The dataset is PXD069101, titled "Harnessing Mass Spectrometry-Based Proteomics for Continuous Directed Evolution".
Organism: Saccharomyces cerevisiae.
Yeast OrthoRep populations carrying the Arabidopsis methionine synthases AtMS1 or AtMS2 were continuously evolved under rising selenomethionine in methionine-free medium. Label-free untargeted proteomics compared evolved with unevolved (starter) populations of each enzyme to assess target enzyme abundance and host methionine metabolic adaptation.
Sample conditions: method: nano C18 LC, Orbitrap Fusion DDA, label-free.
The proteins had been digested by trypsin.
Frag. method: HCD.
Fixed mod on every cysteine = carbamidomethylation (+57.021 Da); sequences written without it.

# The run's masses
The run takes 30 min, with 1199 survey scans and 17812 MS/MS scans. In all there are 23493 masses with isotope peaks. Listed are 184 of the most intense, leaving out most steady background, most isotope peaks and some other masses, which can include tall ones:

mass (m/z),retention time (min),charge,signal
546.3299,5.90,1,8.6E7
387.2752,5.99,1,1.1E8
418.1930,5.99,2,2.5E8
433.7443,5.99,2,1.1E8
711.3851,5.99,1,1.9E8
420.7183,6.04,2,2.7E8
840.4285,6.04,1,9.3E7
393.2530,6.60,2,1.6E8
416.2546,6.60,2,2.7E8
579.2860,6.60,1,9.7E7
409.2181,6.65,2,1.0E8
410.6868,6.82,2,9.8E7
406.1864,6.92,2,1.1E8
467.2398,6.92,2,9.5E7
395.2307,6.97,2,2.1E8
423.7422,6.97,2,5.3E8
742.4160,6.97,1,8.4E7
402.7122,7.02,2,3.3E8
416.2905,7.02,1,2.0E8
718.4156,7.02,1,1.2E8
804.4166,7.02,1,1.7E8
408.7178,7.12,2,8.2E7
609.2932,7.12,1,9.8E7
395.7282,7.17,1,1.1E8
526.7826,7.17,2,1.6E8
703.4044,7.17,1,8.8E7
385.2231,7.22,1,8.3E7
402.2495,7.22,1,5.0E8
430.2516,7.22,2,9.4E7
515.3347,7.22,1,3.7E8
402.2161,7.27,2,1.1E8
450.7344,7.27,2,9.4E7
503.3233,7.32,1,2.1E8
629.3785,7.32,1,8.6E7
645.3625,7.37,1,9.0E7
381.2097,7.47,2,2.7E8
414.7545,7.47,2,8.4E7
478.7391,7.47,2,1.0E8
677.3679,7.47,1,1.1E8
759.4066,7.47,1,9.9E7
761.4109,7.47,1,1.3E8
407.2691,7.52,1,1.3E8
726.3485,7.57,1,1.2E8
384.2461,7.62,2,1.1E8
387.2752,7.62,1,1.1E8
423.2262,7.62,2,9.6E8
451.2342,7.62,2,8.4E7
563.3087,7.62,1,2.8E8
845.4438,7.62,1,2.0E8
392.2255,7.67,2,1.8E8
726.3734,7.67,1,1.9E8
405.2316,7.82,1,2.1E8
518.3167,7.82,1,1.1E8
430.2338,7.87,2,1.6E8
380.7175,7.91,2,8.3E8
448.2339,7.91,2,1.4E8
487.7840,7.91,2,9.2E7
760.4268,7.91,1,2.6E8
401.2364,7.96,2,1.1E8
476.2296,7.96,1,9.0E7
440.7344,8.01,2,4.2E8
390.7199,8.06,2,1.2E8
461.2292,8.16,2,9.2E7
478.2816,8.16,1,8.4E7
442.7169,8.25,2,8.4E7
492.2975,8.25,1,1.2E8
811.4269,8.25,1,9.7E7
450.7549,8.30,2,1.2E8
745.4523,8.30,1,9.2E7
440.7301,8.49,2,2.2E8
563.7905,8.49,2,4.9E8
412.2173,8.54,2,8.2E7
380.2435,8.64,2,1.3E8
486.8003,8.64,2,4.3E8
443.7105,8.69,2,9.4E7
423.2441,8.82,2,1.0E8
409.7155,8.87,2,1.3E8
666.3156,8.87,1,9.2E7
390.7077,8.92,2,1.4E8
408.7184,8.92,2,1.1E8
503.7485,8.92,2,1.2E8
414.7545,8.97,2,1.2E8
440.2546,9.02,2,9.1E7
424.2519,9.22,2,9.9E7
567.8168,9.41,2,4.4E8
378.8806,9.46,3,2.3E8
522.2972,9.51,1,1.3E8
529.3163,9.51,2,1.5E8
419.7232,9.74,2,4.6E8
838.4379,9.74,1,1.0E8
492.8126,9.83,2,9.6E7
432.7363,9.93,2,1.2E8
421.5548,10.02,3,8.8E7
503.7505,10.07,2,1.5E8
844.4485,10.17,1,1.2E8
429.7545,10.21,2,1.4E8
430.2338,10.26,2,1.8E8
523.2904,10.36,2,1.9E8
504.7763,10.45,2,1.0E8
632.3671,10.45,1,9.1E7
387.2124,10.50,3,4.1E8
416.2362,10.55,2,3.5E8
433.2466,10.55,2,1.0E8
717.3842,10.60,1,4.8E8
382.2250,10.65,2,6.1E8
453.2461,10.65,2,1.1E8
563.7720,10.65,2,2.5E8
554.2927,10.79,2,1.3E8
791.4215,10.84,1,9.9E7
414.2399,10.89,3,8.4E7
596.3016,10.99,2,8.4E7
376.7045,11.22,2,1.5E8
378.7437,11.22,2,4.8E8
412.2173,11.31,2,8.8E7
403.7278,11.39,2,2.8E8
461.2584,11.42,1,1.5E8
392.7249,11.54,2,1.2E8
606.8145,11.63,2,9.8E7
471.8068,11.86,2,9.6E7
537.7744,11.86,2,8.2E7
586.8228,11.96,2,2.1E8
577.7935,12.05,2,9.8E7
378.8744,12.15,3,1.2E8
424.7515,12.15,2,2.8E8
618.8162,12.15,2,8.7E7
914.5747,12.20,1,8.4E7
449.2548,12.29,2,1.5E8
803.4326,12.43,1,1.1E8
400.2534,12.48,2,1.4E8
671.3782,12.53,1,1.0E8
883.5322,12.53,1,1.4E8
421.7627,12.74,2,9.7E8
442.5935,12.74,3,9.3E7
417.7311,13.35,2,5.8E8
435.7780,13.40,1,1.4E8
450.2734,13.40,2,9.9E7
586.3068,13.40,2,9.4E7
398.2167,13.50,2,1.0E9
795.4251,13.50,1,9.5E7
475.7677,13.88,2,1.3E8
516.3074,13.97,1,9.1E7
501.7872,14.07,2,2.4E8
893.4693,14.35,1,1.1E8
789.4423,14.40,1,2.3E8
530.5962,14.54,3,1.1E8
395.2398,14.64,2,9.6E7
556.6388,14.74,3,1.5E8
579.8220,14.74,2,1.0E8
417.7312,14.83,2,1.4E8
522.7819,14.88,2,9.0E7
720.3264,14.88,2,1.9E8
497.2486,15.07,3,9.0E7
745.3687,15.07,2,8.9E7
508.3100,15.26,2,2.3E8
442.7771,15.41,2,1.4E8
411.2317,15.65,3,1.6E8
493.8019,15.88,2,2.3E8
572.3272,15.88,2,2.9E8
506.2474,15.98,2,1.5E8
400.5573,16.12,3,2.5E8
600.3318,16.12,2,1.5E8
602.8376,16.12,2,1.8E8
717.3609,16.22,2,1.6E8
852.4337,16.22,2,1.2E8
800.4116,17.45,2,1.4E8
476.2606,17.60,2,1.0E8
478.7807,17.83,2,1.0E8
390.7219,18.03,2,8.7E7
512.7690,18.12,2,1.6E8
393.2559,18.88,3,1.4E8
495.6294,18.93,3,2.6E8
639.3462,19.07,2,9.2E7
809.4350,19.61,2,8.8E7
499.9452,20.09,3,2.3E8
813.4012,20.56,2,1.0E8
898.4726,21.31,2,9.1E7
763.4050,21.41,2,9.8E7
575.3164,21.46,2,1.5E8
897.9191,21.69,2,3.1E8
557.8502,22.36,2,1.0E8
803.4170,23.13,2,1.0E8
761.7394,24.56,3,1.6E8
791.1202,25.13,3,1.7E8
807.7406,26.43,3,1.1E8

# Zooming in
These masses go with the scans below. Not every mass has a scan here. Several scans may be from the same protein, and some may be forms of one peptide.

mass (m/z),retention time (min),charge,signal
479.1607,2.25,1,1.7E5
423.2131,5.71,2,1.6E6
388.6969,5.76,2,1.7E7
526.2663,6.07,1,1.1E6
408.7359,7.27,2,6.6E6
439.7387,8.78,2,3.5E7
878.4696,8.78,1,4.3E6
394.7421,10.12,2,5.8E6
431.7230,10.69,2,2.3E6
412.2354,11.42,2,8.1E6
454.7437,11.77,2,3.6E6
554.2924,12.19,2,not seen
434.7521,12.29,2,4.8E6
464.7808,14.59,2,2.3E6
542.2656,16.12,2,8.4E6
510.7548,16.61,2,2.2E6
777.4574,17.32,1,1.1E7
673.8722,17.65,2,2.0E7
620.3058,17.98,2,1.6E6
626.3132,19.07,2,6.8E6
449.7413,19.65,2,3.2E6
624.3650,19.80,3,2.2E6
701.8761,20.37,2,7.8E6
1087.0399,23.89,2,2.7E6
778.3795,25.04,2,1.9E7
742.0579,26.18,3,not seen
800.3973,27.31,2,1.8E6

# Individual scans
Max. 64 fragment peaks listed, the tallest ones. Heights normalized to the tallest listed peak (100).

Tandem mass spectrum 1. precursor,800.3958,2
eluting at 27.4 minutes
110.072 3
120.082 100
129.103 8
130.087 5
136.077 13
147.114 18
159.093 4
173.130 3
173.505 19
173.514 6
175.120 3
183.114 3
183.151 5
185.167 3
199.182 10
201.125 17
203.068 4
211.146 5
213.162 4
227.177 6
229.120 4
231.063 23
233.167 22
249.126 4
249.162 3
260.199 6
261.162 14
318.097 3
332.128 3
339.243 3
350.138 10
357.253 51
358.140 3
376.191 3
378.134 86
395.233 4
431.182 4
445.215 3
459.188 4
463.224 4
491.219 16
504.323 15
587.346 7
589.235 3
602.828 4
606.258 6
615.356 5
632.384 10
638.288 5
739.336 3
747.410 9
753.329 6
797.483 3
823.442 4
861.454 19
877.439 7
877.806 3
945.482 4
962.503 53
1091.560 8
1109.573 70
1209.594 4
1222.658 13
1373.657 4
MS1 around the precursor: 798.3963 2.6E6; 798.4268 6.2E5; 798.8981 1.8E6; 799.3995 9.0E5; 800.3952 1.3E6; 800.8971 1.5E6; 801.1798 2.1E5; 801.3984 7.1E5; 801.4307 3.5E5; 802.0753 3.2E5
Assignment: DDFLFTNDQFPLK, firm, 99%
Annotation: imm(F) at 120.082 | y1-H2O+ at 129.103 | y1-NH3+ at 130.087 | y1+ at 147.114 | internal PL-CO at 183.151 | a2+ at 203.068 | internal PL at 211.146 | b2+ at 231.063 | internal FL-CO at 233.167 | internal FT at 249.126 | y2+ at 260.199 | internal FL at 261.162 | y3-H2O+ at 339.243 | a3+ at 350.138 | y3+ at 357.253 | internal NDQ at 358.140 | internal DFL at 376.191 | b3+ at 378.134 | internal TNDQ at 459.188 | a4+ at 463.224 | b4+ at 491.219 | y4+ at 504.323 | y10-H2O++ at 602.828 | y5-NH3+ at 615.356 | y5+ at 632.384 | b5+ at 638.288 | b6+ at 739.336 | y6+ at 747.410 | y7+ at 861.454 | y8-NH3+ at 945.482 | y8+ at 962.503 | y9-H2O+ at 1091.560 | y9+ at 1109.573 | y10+ at 1222.658

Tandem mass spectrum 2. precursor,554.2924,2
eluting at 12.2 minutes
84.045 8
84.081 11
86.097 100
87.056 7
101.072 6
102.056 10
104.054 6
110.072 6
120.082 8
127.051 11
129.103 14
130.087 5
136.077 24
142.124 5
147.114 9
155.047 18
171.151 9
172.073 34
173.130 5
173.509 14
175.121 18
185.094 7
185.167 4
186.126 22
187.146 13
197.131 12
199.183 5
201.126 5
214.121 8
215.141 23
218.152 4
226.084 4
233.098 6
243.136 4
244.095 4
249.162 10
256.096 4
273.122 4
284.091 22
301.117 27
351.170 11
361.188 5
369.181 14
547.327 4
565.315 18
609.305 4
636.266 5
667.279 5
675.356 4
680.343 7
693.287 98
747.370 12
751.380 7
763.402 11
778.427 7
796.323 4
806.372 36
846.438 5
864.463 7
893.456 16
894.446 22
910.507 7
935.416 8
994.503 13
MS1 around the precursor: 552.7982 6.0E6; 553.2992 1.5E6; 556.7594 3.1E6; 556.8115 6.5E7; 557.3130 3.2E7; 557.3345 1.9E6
Assignment: LYVEIGGNDK, tentative, 55%
Annotation: imm(E-H2O) at 84.045 | imm(K-NH3) at 84.081 | imm(L/I) at 86.097 | imm(N) at 87.056 | imm(E) at 102.056 | y1-H2O+ at 129.103 | y1-NH3+ at 130.087 | imm(Y) at 136.077 | y1+ at 147.114 | a2+ at 249.162 | b8+ at 846.438 | y9+ at 994.503

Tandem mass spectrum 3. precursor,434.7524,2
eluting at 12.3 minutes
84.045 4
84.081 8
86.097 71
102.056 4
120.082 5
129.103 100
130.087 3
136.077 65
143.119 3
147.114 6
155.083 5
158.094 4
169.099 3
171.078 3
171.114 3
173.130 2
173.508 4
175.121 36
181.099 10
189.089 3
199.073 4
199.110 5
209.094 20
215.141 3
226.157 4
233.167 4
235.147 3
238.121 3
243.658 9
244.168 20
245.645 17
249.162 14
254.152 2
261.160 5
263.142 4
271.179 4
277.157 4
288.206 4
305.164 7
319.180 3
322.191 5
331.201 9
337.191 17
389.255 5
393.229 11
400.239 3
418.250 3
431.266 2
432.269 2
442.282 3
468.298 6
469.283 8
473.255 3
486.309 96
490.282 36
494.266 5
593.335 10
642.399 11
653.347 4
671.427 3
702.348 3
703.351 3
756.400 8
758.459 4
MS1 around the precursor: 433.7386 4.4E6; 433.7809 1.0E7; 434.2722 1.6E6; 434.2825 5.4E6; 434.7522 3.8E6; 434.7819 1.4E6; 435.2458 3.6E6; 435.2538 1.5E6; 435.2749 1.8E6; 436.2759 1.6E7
Assignment: EPGVPTIR, firm, 99%
Annotation: imm(E-H2O) at 84.045 | imm(L/I) at 86.097 | a1+ at 102.056 | y1-NH3+ at 158.094 | y1+ at 175.121 | a2+ at 199.110 | b2-H2O+ at 209.094 | y4-NH3++ at 235.147 | y4++ at 243.658 | internal PGV at 254.152 | y2-NH3+ at 271.179 | y2+ at 288.206 | y3+ at 389.255 | y4-H2O+ at 468.298 | y4-NH3+ at 469.283 | y4+ at 486.309 | y6+ at 642.399

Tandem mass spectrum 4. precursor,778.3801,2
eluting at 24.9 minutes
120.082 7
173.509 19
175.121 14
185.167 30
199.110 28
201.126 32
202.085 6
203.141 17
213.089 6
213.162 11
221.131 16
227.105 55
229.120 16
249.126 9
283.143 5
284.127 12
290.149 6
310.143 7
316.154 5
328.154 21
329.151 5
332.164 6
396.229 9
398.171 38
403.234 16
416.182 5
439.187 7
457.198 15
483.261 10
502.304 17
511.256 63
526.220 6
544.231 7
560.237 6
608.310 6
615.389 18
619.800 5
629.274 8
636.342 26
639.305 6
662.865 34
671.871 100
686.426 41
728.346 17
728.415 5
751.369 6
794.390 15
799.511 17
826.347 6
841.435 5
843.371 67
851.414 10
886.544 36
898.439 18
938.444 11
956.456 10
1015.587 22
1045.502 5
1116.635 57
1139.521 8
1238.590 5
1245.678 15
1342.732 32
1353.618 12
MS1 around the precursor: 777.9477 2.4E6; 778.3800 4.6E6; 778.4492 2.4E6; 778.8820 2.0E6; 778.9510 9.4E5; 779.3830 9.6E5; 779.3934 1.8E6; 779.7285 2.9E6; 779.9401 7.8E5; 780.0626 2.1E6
Assignment: no peptide assigned

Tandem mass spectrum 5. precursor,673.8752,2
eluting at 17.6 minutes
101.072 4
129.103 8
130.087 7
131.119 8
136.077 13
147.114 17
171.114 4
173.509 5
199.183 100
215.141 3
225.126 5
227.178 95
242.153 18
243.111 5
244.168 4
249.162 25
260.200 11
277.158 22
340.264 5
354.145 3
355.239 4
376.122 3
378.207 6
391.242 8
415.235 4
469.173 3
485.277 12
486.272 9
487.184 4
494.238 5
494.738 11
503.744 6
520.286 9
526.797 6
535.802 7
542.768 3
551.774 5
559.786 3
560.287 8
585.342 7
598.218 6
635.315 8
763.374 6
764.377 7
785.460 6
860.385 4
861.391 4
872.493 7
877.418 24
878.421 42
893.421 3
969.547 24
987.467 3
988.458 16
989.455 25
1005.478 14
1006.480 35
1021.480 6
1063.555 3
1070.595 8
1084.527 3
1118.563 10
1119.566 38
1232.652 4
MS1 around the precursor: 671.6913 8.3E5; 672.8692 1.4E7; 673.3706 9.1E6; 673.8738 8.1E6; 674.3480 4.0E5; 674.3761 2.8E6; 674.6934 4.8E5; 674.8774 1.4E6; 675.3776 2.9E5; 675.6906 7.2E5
Assignment: YLTPSSLVAGNPK, firm, 99%
Annotation: y1-H2O+ at 129.103 | y1-NH3+ at 130.087 | imm(Y) at 136.077 | y1+ at 147.114 | internal AGN at 243.111 | y2+ at 244.168 | a2+ at 249.162 | b2+ at 277.158 | b3+ at 378.207 | y4+ at 415.235 | y10++ at 485.277 | y5+ at 486.272 | y11-H2O++ at 526.797 | y11++ at 535.802 | y6+ at 585.342 | y8+ at 785.460 | y9+ at 872.493 | y10+ at 969.547 | y11+ at 1070.595

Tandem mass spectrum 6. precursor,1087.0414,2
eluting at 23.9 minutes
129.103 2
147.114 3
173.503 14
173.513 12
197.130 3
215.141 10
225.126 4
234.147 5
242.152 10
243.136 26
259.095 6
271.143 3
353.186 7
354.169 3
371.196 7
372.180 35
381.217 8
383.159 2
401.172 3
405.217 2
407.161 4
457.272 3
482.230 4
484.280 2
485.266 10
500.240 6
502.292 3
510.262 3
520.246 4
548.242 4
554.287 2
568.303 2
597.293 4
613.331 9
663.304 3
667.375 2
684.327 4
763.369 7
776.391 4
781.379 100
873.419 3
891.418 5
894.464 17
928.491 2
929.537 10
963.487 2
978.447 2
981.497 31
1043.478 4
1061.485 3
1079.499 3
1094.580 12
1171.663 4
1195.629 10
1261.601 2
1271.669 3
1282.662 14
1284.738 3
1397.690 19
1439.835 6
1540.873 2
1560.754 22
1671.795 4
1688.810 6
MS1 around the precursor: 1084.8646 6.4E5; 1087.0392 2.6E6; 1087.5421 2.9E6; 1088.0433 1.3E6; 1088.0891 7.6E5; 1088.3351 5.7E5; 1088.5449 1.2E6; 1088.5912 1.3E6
Assignment: IEELQYDSTLSLPSSEFSK, firm, 99%
Annotation: y1-H2O+ at 129.103 | y1+ at 147.114 | a2+ at 215.141 | b2-H2O+ at 225.126 | y2+ at 234.147 | internal LQ at 242.152 | b2+ at 243.136 | internal EE at 259.095 | internal ELQ-H2O at 353.186 | b3-H2O+ at 354.169 | internal ELQ at 371.196 | b3+ at 372.180 | y3+ at 381.217 | internal PSSE at 401.172 | internal LQY at 405.217 | internal QYD at 407.161 | a4+ at 457.272 | b4+ at 485.266 | internal EELQ at 500.240 | y4+ at 510.262 | internal LQYD at 520.246 | internal PSSEF at 548.242 | y5+ at 597.293 | b5+ at 613.331 | y6+ at 684.327 | y7-H2O+ at 763.369 | b6+ at 776.391 | y7+ at 781.379 | b7+ at 891.418 | y8+ at 894.464 | y9-H2O+ at 963.487 | b8+ at 978.447 | y9+ at 981.497 | b9-H2O+ at 1061.485 | b9+ at 1079.499 | y10+ at 1094.580 | y11+ at 1195.629 | b11-H2O+ at 1261.601 | y12+ at 1282.662 | y13+ at 1397.690 | y14+ at 1560.754 | y15-NH3+ at 1671.795 | y15+ at 1688.810

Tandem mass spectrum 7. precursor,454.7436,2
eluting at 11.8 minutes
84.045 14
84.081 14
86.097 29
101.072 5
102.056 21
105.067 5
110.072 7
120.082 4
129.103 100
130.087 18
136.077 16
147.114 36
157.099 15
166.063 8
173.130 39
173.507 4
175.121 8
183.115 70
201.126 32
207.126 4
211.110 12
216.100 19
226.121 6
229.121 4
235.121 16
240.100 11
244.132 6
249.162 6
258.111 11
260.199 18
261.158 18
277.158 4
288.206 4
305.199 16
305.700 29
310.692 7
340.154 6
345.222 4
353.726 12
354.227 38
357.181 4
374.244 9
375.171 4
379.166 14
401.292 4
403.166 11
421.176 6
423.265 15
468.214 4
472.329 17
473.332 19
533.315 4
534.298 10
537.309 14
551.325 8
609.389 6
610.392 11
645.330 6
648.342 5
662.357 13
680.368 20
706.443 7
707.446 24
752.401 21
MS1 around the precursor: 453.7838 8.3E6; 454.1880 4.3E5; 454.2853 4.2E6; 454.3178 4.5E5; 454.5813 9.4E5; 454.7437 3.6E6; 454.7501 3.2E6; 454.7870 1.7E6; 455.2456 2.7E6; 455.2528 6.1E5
Assignment: EVEQYLK, firm, 99%
Annotation: imm(E-H2O) at 84.045 | imm(K-NH3) at 84.081 | imm(L/I) at 86.097 | imm(Q) at 101.072 | a1+ at 102.056 | y1-H2O+ at 129.103 | y1-NH3+ at 130.087 | imm(Y) at 136.077 | y1+ at 147.114 | a2+ at 201.126 | b2-H2O+ at 211.110 | b2+ at 229.121 | y2+ at 260.199 | b3-H2O+ at 340.154 | internal VEQ at 357.181 | internal EQY-H2O at 403.166 | internal EQY at 421.176 | y3+ at 423.265 | b4-H2O+ at 468.214 | y4-H2O+ at 533.315 | y4-NH3+ at 534.298 | y4+ at 551.325 | y5-H2O+ at 662.357 | y5+ at 680.368

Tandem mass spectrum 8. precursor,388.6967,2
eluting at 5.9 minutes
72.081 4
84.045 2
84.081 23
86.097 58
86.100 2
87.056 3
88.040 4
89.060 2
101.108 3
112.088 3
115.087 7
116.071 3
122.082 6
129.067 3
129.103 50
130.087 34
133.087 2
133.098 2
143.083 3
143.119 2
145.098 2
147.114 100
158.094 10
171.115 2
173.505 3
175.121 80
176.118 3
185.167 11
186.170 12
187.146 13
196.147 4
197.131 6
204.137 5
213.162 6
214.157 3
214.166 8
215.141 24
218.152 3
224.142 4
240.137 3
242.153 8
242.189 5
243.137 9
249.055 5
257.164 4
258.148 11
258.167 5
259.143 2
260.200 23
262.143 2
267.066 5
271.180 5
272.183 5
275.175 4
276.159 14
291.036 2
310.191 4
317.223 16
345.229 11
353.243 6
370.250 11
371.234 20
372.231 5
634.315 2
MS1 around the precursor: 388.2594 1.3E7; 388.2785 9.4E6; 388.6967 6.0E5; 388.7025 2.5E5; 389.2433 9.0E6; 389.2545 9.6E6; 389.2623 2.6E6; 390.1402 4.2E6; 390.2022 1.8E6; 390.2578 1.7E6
Assignment: AAAEDTAK, tentative, 45%
Annotation: imm(E-H2O) at 84.045 | imm(K-NH3) at 84.081 | imm(D) at 88.040 | imm(K) at 101.108 | a2+ at 115.087 | y1-H2O+ at 129.103 | y1-NH3+ at 130.087 | b2+ at 143.083 | y1+ at 147.114 | y2+ at 218.152 | y6+ at 634.315

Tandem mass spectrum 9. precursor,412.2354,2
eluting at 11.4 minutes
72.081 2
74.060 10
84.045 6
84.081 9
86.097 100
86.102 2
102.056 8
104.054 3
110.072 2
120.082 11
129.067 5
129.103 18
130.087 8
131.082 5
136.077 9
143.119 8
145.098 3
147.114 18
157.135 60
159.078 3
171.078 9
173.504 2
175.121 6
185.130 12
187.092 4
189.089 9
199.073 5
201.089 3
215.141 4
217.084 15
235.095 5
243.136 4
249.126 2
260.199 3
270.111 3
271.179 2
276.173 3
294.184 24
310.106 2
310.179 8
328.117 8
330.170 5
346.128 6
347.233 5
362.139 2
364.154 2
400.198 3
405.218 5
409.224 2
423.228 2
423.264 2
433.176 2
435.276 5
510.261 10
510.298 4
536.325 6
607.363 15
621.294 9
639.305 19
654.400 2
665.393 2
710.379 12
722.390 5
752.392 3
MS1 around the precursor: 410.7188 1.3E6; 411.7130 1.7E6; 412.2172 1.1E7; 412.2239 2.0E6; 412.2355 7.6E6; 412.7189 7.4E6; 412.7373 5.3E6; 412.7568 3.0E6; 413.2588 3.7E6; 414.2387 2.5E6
Assignment: IAEYSLK, firm, 99%
Annotation: imm(E-H2O) at 84.045 | imm(K-NH3) at 84.081 | imm(L/I) at 86.097 | imm(E) at 102.056 | y1-H2O+ at 129.103 | y1-NH3+ at 130.087 | imm(Y) at 136.077 | y1+ at 147.114 | a2+ at 157.135 | b2+ at 185.130 | internal AE at 201.089 | y2+ at 260.199 | y3+ at 347.233 | internal AEY at 364.154 | y4+ at 510.298 | y6+ at 710.379
Probable second peptide in the scan: ALESEFK [z=2] - y2+ at 294.184 | y3+ at 423.228 | y4+ at 510.261 | y5+ at 639.305 | y6+ at 752.392

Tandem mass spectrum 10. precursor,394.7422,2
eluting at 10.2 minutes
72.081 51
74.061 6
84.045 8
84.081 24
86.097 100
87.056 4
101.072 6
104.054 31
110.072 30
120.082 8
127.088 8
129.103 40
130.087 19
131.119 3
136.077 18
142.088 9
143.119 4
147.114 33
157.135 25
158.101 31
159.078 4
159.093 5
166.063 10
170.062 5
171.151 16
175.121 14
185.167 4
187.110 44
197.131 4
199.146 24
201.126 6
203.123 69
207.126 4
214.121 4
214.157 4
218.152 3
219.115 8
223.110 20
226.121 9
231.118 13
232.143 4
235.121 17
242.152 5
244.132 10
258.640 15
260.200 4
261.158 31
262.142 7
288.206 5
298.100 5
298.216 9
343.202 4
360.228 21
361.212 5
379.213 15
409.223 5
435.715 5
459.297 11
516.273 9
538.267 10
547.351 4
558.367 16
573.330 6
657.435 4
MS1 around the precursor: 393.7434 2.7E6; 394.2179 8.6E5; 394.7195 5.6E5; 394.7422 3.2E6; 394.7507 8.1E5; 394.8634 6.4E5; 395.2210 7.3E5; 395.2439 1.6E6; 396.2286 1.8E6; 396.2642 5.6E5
Assignment: MVVVVNK, firm, 99%
Annotation: imm(V) at 72.081 | imm(K-NH3) at 84.081 | imm(N) at 87.056 | imm(M) at 104.054 | y1-H2O+ at 129.103 | y1-NH3+ at 130.087 | y1+ at 147.114 | a2+ at 203.123 | b2+ at 231.118 | y2-NH3+ at 244.132 | y2+ at 261.158 | internal VVV at 298.216 | y3-NH3+ at 343.202 | y3+ at 360.228 | y4+ at 459.297 | y5+ at 558.367 | y6+ at 657.435

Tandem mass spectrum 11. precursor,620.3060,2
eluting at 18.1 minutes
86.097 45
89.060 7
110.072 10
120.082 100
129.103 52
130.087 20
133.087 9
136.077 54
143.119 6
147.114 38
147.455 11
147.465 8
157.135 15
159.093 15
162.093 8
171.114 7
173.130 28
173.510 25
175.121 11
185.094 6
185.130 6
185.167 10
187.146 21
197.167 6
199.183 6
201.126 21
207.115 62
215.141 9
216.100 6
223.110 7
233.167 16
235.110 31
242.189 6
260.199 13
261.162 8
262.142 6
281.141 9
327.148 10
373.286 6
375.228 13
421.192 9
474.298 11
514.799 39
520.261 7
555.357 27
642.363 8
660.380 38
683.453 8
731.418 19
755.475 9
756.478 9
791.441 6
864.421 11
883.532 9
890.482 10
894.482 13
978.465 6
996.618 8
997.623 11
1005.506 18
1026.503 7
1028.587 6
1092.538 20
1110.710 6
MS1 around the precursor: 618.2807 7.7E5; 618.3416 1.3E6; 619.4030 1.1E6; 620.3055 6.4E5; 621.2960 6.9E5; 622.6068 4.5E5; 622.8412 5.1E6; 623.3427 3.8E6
Assignment: FSDDECILIK, firm, 99%
Annotation: imm(L/I) at 86.097 | imm(F) at 120.082 | y1-H2O+ at 129.103 | y1-NH3+ at 130.087 | y1+ at 147.114 | a2+ at 207.115 | b2+ at 235.110 | y2-H2O+ at 242.189 | y2+ at 260.199 | y3+ at 373.286 | y7+ at 890.482 | y8+ at 1005.506 | y9+ at 1092.538

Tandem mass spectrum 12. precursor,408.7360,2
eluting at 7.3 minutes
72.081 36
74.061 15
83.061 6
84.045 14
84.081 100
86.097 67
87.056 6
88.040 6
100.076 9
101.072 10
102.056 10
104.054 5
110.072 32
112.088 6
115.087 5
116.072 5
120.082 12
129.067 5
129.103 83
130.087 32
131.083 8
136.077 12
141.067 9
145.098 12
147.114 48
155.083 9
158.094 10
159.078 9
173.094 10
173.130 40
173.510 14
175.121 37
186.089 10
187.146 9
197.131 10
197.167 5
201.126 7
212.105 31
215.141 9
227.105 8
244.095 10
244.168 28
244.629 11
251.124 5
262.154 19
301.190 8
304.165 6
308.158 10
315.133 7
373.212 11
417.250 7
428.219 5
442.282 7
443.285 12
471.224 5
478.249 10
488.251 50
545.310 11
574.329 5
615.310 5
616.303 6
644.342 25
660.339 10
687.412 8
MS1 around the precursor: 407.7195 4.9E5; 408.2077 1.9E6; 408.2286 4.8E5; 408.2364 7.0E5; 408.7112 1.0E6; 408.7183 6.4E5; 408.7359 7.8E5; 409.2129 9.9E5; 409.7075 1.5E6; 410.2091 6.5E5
Assignment: SVASLPSR, tentative, 40%
Annotation: imm(V) at 72.081 | imm(L/I) at 86.097 | imm(R-NH3) at 112.088 | y1-NH3+ at 158.094 | y1+ at 175.121 | y2+ at 262.154

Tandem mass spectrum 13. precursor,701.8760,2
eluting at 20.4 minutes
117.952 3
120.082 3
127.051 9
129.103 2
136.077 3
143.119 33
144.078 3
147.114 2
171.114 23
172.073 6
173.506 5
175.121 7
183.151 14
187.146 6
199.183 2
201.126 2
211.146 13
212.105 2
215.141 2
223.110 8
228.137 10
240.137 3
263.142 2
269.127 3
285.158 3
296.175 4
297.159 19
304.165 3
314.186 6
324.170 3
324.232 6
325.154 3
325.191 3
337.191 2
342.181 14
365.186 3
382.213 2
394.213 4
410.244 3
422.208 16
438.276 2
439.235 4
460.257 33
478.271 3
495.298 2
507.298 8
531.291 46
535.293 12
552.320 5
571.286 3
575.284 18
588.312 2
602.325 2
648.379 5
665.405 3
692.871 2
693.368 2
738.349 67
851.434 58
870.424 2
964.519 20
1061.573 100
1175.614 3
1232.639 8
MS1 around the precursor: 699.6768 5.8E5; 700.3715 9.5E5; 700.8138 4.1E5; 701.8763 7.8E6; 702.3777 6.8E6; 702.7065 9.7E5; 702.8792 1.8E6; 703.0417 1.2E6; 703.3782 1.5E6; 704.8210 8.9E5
Assignment: GLGNPLLYDGVER, firm, 99%
Annotation: imm(Y) at 136.077 | a2+ at 143.119 | internal GN-CO at 144.078 | b2+ at 171.114 | internal GN at 172.073 | y1+ at 175.121 | internal PL-CO at 183.151 | internal PL at 211.146 | internal NP at 212.105 | b3+ at 228.137 | internal GNP at 269.127 | internal LGN at 285.158 | y2+ at 304.165 | a4+ at 314.186 | b4-H2O+ at 324.170 | internal PLL at 324.232 | b4-NH3+ at 325.154 | internal NPL at 325.191 | b4+ at 342.181 | internal LGNP at 382.213 | b5-NH3+ at 422.208 | internal NPLL at 438.276 | b5+ at 439.235 | y4+ at 460.257 | y9++ at 531.291 | b6-NH3+ at 535.293 | b6+ at 552.320 | y5+ at 575.284 | y10++ at 588.312 | internal PLLYD at 602.325 | b7-NH3+ at 648.379 | b7+ at 665.405 | precursor-H2O++ at 692.871 | precursor-NH3++ at 693.368 | y6+ at 738.349 | y7+ at 851.434 | y8+ at 964.519 | y9+ at 1061.573 | y10+ at 1175.614 | y11+ at 1232.639

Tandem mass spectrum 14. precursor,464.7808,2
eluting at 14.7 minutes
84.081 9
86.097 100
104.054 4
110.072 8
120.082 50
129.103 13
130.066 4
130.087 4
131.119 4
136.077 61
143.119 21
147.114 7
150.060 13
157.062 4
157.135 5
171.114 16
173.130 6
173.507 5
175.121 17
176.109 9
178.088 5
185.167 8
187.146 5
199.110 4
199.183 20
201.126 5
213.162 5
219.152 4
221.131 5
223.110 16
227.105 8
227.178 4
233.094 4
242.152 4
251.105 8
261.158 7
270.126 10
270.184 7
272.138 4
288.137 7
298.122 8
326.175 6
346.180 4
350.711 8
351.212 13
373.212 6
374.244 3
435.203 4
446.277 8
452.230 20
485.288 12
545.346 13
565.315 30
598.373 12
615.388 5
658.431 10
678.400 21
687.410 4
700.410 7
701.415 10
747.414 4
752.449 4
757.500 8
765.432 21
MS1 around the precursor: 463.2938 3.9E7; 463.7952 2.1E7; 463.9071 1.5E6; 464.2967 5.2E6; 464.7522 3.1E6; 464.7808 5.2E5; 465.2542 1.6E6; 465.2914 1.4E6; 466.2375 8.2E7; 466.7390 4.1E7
Assignment: LQNRRNK, tentative, 40%; or IQGRRGNK, speculative, 15%
The evidence is split between these peptides.
Annotation (top candidate): imm(K-NH3) at 84.081 | imm(L/I) at 86.097 | y1-H2O+ at 129.103 | y1-NH3+ at 130.087 | y1+ at 147.114 | b2+ at 242.152 | y2+ at 261.158 | y5+ at 687.410

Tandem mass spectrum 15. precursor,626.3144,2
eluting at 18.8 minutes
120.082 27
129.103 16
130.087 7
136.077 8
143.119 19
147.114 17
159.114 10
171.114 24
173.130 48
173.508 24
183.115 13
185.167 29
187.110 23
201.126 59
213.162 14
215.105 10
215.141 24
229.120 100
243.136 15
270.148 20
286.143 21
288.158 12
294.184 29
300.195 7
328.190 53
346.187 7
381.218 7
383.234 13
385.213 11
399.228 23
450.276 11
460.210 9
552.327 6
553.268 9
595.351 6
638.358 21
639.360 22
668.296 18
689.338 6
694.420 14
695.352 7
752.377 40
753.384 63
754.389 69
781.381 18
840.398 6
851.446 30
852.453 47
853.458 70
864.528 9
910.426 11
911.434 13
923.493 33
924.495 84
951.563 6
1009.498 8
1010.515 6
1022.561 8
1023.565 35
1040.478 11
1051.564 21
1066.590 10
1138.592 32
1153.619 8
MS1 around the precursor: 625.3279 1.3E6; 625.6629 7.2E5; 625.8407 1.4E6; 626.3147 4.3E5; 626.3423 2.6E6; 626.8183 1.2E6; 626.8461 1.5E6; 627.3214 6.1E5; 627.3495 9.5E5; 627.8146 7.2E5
Assignment: ELVELN[Deamidated]GFSDK, good, 90%
Annotation: imm(F) at 120.082 | y1-H2O+ at 129.103 | y1-NH3+ at 130.087 | y1+ at 147.114 | a2+ at 215.141 | b2+ at 243.136 | y5+ at 553.268 | y6+ at 668.296 | y7+ at 781.381 | y8+ at 910.426 | y8+ M+1 at 911.434 | y9+ at 1009.498

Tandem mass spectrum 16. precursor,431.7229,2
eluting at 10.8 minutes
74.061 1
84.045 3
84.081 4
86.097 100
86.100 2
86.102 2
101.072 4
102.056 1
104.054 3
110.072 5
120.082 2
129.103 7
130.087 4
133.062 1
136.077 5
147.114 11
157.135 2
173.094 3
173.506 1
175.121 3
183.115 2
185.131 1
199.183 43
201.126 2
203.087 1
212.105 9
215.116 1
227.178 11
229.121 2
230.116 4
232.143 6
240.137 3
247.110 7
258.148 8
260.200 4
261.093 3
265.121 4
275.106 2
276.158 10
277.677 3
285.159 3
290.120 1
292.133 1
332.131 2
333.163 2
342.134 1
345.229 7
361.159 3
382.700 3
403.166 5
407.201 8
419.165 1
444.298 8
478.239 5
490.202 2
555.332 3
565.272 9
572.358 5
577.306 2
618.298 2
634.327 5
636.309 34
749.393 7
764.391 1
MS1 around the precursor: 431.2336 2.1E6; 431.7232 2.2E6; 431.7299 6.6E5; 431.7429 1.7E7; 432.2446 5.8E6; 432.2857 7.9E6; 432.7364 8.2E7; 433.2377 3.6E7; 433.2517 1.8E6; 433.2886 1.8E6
Assignment: IDGPGFEK, firm, 98%
Annotation: imm(E-H2O) at 84.045 | imm(K-NH3) at 84.081 | imm(L/I) at 86.097 | imm(E) at 102.056 | imm(F) at 120.082 | y1-H2O+ at 129.103 | y1-NH3+ at 130.087 | y1+ at 147.114 | a2+ at 201.126 | internal GPG at 212.105 | b2+ at 229.121 | a3+ at 258.148 | y2+ at 276.158 | y5+ at 577.306 | y6+ at 634.327
Probable second peptide in the scan: LLASAMEK [z=2] - b2+ at 227.178 | y3+ at 407.201 | y4+ at 478.239 | y5+ at 565.272 | y6+ at 636.309 | y7+ at 749.393

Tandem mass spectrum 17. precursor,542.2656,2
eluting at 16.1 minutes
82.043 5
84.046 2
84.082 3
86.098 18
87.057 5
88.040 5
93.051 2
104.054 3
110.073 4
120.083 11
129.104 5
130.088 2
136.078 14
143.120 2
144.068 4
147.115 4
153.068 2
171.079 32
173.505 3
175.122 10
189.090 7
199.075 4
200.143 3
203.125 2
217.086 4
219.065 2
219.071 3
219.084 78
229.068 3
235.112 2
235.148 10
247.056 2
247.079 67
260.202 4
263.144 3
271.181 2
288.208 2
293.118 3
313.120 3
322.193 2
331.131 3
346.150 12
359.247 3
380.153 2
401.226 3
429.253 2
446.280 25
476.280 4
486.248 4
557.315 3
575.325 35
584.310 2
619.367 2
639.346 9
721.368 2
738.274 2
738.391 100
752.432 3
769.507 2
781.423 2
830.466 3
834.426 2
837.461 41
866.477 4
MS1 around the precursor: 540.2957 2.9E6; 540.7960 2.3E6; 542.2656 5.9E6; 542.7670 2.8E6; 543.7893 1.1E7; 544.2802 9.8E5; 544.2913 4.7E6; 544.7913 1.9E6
Assignment: DMVYESALR, firm, 99%
Annotation: imm(E-H2O) at 84.046 | imm(L/I) at 86.098 | a1+ at 88.040 | imm(M) at 104.054 | imm(Y) at 136.078 | y1+ at 175.122 | internal ES-CO at 189.090 | internal ES-H2O at 199.075 | internal ES at 217.086 | a2+ at 219.084 | b2-H2O+ at 229.068 | internal VY-CO at 235.148 | b2+ at 247.079 | internal VY at 263.144 | y2-NH3+ at 271.181 | y2+ at 288.208 | internal YE at 293.118 | b3+ at 346.150 | y3+ at 359.247 | internal YES at 380.153 | y4-NH3+ at 429.253 | y4+ at 446.280 | y5-H2O+ at 557.315 | y5+ at 575.325 | y6-NH3+ at 721.368 | y6+ at 738.391 | y7+ at 837.461

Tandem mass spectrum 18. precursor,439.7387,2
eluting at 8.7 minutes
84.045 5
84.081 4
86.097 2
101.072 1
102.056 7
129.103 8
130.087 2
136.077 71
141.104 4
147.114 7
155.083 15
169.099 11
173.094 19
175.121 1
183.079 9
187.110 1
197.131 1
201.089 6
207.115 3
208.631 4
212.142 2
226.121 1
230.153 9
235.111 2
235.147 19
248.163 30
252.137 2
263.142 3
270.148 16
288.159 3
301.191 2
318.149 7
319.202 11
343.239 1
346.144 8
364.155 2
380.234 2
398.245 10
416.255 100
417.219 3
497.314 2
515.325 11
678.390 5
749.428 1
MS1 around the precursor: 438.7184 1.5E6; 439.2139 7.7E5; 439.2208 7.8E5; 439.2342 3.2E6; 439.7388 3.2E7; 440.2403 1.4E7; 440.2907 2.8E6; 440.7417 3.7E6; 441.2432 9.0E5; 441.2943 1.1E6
Assignment: EAYVPATK, firm, 99%
Annotation: imm(E-H2O) at 84.045 | imm(K-NH3) at 84.081 | a1+ at 102.056 | y1-H2O+ at 129.103 | y1-NH3+ at 130.087 | imm(Y) at 136.077 | internal PA-CO at 141.104 | y1+ at 147.114 | internal PA at 169.099 | a2+ at 173.094 | b2-H2O+ at 183.079 | internal VP at 197.131 | b2+ at 201.089 | internal AY-CO at 207.115 | y4++ at 208.631 | y2-H2O+ at 230.153 | internal AY at 235.111 | internal YV-CO at 235.147 | y2+ at 248.163 | internal PAT-H2O at 252.137 | internal YV at 263.142 | internal PAT at 270.148 | y3-H2O+ at 301.191 | y3+ at 319.202 | b3-H2O+ at 346.144 | b3+ at 364.155 | y4-H2O+ at 398.245 | y4+ at 416.255 | y5-H2O+ at 497.314 | y5+ at 515.325 | y6+ at 678.390 | y7+ at 749.428

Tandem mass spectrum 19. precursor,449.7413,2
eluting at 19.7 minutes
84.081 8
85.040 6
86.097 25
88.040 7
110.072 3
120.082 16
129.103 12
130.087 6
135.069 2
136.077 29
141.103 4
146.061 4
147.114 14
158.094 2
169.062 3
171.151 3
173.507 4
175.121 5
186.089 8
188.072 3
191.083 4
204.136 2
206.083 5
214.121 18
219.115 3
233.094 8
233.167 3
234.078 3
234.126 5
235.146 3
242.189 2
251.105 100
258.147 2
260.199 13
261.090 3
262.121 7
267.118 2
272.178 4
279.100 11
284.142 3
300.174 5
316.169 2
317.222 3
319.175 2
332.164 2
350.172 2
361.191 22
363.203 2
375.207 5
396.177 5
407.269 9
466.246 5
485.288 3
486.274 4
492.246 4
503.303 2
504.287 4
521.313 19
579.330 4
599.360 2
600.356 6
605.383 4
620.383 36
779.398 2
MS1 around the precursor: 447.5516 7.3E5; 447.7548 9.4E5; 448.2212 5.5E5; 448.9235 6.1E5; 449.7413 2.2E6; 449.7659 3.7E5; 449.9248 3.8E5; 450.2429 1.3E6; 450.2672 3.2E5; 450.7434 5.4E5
Assignment: DYVNFLK, firm, 99%
Annotation: imm(K-NH3) at 84.081 | imm(L/I) at 86.097 | a1+ at 88.040 | imm(F) at 120.082 | y1-H2O+ at 129.103 | y1-NH3+ at 130.087 | imm(Y) at 136.077 | y1+ at 147.114 | internal VN at 214.121 | internal NF-CO at 234.126 | y2-H2O+ at 242.189 | a2+ at 251.105 | y2+ at 260.199 | b2-H2O+ at 261.090 | internal NF at 262.121 | b2+ at 279.100 | a3+ at 350.172 | internal VNF at 361.191 | internal NFL at 375.207 | y3+ at 407.269 | y4-H2O+ at 503.303 | y4-NH3+ at 504.287 | y4+ at 521.313 | y5+ at 620.383

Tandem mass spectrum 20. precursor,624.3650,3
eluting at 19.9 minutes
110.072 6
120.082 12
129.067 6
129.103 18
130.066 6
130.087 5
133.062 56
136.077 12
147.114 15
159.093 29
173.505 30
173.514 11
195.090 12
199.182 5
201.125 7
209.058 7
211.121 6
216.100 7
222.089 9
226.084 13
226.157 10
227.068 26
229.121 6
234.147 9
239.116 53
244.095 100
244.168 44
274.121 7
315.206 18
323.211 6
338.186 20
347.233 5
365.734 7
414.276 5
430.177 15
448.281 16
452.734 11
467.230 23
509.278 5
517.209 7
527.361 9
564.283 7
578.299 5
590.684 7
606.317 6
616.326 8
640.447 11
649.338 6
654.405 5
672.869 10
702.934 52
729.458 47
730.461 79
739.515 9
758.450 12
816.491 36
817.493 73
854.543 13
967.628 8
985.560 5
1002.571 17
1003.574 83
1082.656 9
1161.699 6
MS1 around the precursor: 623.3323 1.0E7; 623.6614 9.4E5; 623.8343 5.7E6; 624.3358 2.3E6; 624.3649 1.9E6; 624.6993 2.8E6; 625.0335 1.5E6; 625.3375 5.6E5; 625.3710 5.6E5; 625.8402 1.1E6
Assignment: THVEPPKDLDVILVAPK, firm, 99%
Annotation: imm(H) at 110.072 | y1-H2O+ at 129.103 | y1-NH3+ at 130.087 | y1+ at 147.114 | a2+ at 211.121 | y2-H2O+ at 226.157 | b2+ at 239.116 | y2+ at 244.168 | y3+ at 315.206 | internal PPK at 323.211 | b3+ at 338.186 | y4+ at 414.276 | b8++ at 452.734 | b4+ at 467.230 | b9++ at 509.278 | y5+ at 527.361 | b5+ at 564.283 | y16+++ at 590.684 | b11++ at 616.326 | y6+ at 640.447 | y12++ at 654.405 | b12++ at 672.869 | y13++ at 702.934 | y7+ at 739.515 | y14-H2O++ at 758.450 | y8+ at 854.543 | y9+ at 967.628 | y10+ at 1082.656

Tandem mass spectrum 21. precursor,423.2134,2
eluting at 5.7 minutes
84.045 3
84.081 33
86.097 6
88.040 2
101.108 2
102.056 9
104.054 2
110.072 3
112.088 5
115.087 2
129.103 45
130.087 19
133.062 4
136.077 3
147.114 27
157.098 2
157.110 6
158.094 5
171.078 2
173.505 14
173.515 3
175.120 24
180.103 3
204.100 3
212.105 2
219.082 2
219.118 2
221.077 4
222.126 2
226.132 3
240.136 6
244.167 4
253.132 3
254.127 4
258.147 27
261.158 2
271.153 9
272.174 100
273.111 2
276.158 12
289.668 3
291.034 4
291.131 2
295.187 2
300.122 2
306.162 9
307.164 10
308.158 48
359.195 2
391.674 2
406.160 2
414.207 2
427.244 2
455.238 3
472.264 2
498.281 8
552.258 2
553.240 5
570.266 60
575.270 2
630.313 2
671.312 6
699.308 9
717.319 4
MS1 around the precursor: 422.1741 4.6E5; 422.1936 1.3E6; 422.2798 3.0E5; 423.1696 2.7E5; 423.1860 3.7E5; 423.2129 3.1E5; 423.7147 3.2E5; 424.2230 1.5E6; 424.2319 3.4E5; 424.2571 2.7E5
Assignment: RNPSDEK, firm, 98%
Annotation: imm(E-H2O) at 84.045 | imm(K-NH3) at 84.081 | imm(D) at 88.040 | imm(K) at 101.108 | imm(E) at 102.056 | imm(R-NH3) at 112.088 | y1-H2O+ at 129.103 | y1-NH3+ at 130.087 | y1+ at 147.114 | b4-H2O++ at 219.118 | b2-NH3+ at 254.127 | y2-H2O+ at 258.147 | b2+ at 271.153 | y2+ at 276.158 | internal PSD at 300.122 | precursor-H2O++ at 414.207 | a4+ at 427.244 | b4+ at 455.238 | b5-H2O+ at 552.258 | b5-NH3+ at 553.240 | b5+ at 570.266 | y5+ at 575.270 | a6+ at 671.312 | b6+ at 699.308

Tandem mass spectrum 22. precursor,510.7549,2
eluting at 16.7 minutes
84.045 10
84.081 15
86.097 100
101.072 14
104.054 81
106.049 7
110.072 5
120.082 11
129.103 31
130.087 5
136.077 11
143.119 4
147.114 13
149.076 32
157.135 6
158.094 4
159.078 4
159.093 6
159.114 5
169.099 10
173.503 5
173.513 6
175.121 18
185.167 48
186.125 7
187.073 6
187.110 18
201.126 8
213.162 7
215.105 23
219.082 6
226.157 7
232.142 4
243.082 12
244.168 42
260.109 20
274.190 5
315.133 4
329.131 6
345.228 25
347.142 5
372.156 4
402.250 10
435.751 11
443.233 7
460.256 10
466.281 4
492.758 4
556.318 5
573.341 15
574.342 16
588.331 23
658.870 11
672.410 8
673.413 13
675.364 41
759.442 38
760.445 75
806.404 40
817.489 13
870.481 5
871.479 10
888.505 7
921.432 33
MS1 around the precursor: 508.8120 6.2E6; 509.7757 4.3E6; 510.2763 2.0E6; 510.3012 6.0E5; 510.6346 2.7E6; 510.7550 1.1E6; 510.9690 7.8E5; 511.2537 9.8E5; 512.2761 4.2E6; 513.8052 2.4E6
Assignment: VDMSWQVR, firm, 99%
Annotation: imm(Q-NH3) at 84.045 | imm(Q) at 101.072 | imm(M) at 104.054 | y1-NH3+ at 158.094 | imm(W) at 159.093 | y1+ at 175.121 | a2+ at 187.110 | b2+ at 215.105 | y2+ at 274.190 | y3+ at 402.250 | y4+ at 588.331 | y5+ at 675.364 | y6+ at 806.404 | y7+ at 921.432

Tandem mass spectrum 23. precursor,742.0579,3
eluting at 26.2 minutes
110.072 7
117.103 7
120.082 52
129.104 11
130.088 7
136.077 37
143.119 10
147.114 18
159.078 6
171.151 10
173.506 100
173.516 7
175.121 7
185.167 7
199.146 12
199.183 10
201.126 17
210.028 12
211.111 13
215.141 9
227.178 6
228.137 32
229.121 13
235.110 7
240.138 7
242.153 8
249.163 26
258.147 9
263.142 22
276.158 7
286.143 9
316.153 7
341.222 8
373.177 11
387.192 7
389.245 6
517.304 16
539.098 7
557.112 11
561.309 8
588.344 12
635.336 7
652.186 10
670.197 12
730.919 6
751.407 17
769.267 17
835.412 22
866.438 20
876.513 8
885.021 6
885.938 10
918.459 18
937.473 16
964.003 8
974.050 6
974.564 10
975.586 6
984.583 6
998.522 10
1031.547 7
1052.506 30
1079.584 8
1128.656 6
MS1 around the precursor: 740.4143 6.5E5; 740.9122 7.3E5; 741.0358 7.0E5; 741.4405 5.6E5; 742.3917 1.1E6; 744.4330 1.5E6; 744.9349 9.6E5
Assignment: VQLLTPCLHMLPADHFGFK, firm, 99%
Annotation: imm(H) at 110.072 | imm(F) at 120.082 | y1-H2O+ at 129.104 | y1-NH3+ at 130.088 | y1+ at 147.114 | b2-NH3+ at 211.111 | b2+ at 228.137 | b3+ at 341.222 | y5+ at 635.336 | y14++ at 835.412 | y15++ at 885.938 | y8+ at 918.459 | y9+ at 1031.547

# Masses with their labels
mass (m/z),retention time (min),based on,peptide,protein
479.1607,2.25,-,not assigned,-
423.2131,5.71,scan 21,RNPSDEK,TY1B-BR (or a close relative)
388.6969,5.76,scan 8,AAAEDTAK (only a guess),"DPS1, if the peptide is right"
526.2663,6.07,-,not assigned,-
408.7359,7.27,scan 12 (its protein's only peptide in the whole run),SVASLPSR (only a guess),"ALR1, if the peptide is right (rests on one peptide)"
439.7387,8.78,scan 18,EAYVPATK,STM1
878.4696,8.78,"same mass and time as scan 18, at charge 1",EAYVPATK,STM1
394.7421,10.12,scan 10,MVVVVNK,SUP35
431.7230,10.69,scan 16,IDGPGFEK,ALA1
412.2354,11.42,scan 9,IAEYSLK,POL30
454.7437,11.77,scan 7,EVEQYLK,"ARG5,6"
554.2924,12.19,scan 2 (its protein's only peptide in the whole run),LYVEIGGNDK (uncertain),"POL5, if the peptide is right (rests on one peptide)"
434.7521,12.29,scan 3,EPGVPTIR,HPT1
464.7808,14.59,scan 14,LQNRRNK (only a guess),-
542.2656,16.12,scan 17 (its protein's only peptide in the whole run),DMVYESALR,OPI3 (rests on one peptide)
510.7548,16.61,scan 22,VDMSWQVR,TPS2
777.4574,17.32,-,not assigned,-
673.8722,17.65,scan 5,YLTPSSLVAGNPK,SAC6
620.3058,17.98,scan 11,FSDDECILIK,TCP1
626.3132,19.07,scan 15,ELVELN[Deamidated]GFSDK,HMT1
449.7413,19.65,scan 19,DYVNFLK,PGM2
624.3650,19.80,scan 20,THVEPPKDLDVILVAPK,ILV5
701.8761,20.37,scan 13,GLGNPLLYDGVER,QCR2
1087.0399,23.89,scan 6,IEELQYDSTLSLPSSEFSK,POL30
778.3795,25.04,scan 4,not assigned,-
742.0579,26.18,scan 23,VQLLTPCLHMLPADHFGFK,KRS1
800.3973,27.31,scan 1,DDFLFTNDQFPLK,MET22

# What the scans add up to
- Scans 6 and 9: 2 peptides of Proliferating cell nuclear antigen (POL30, P15873). These scans cover residues 111-117 and 128-146 of its 258 residues.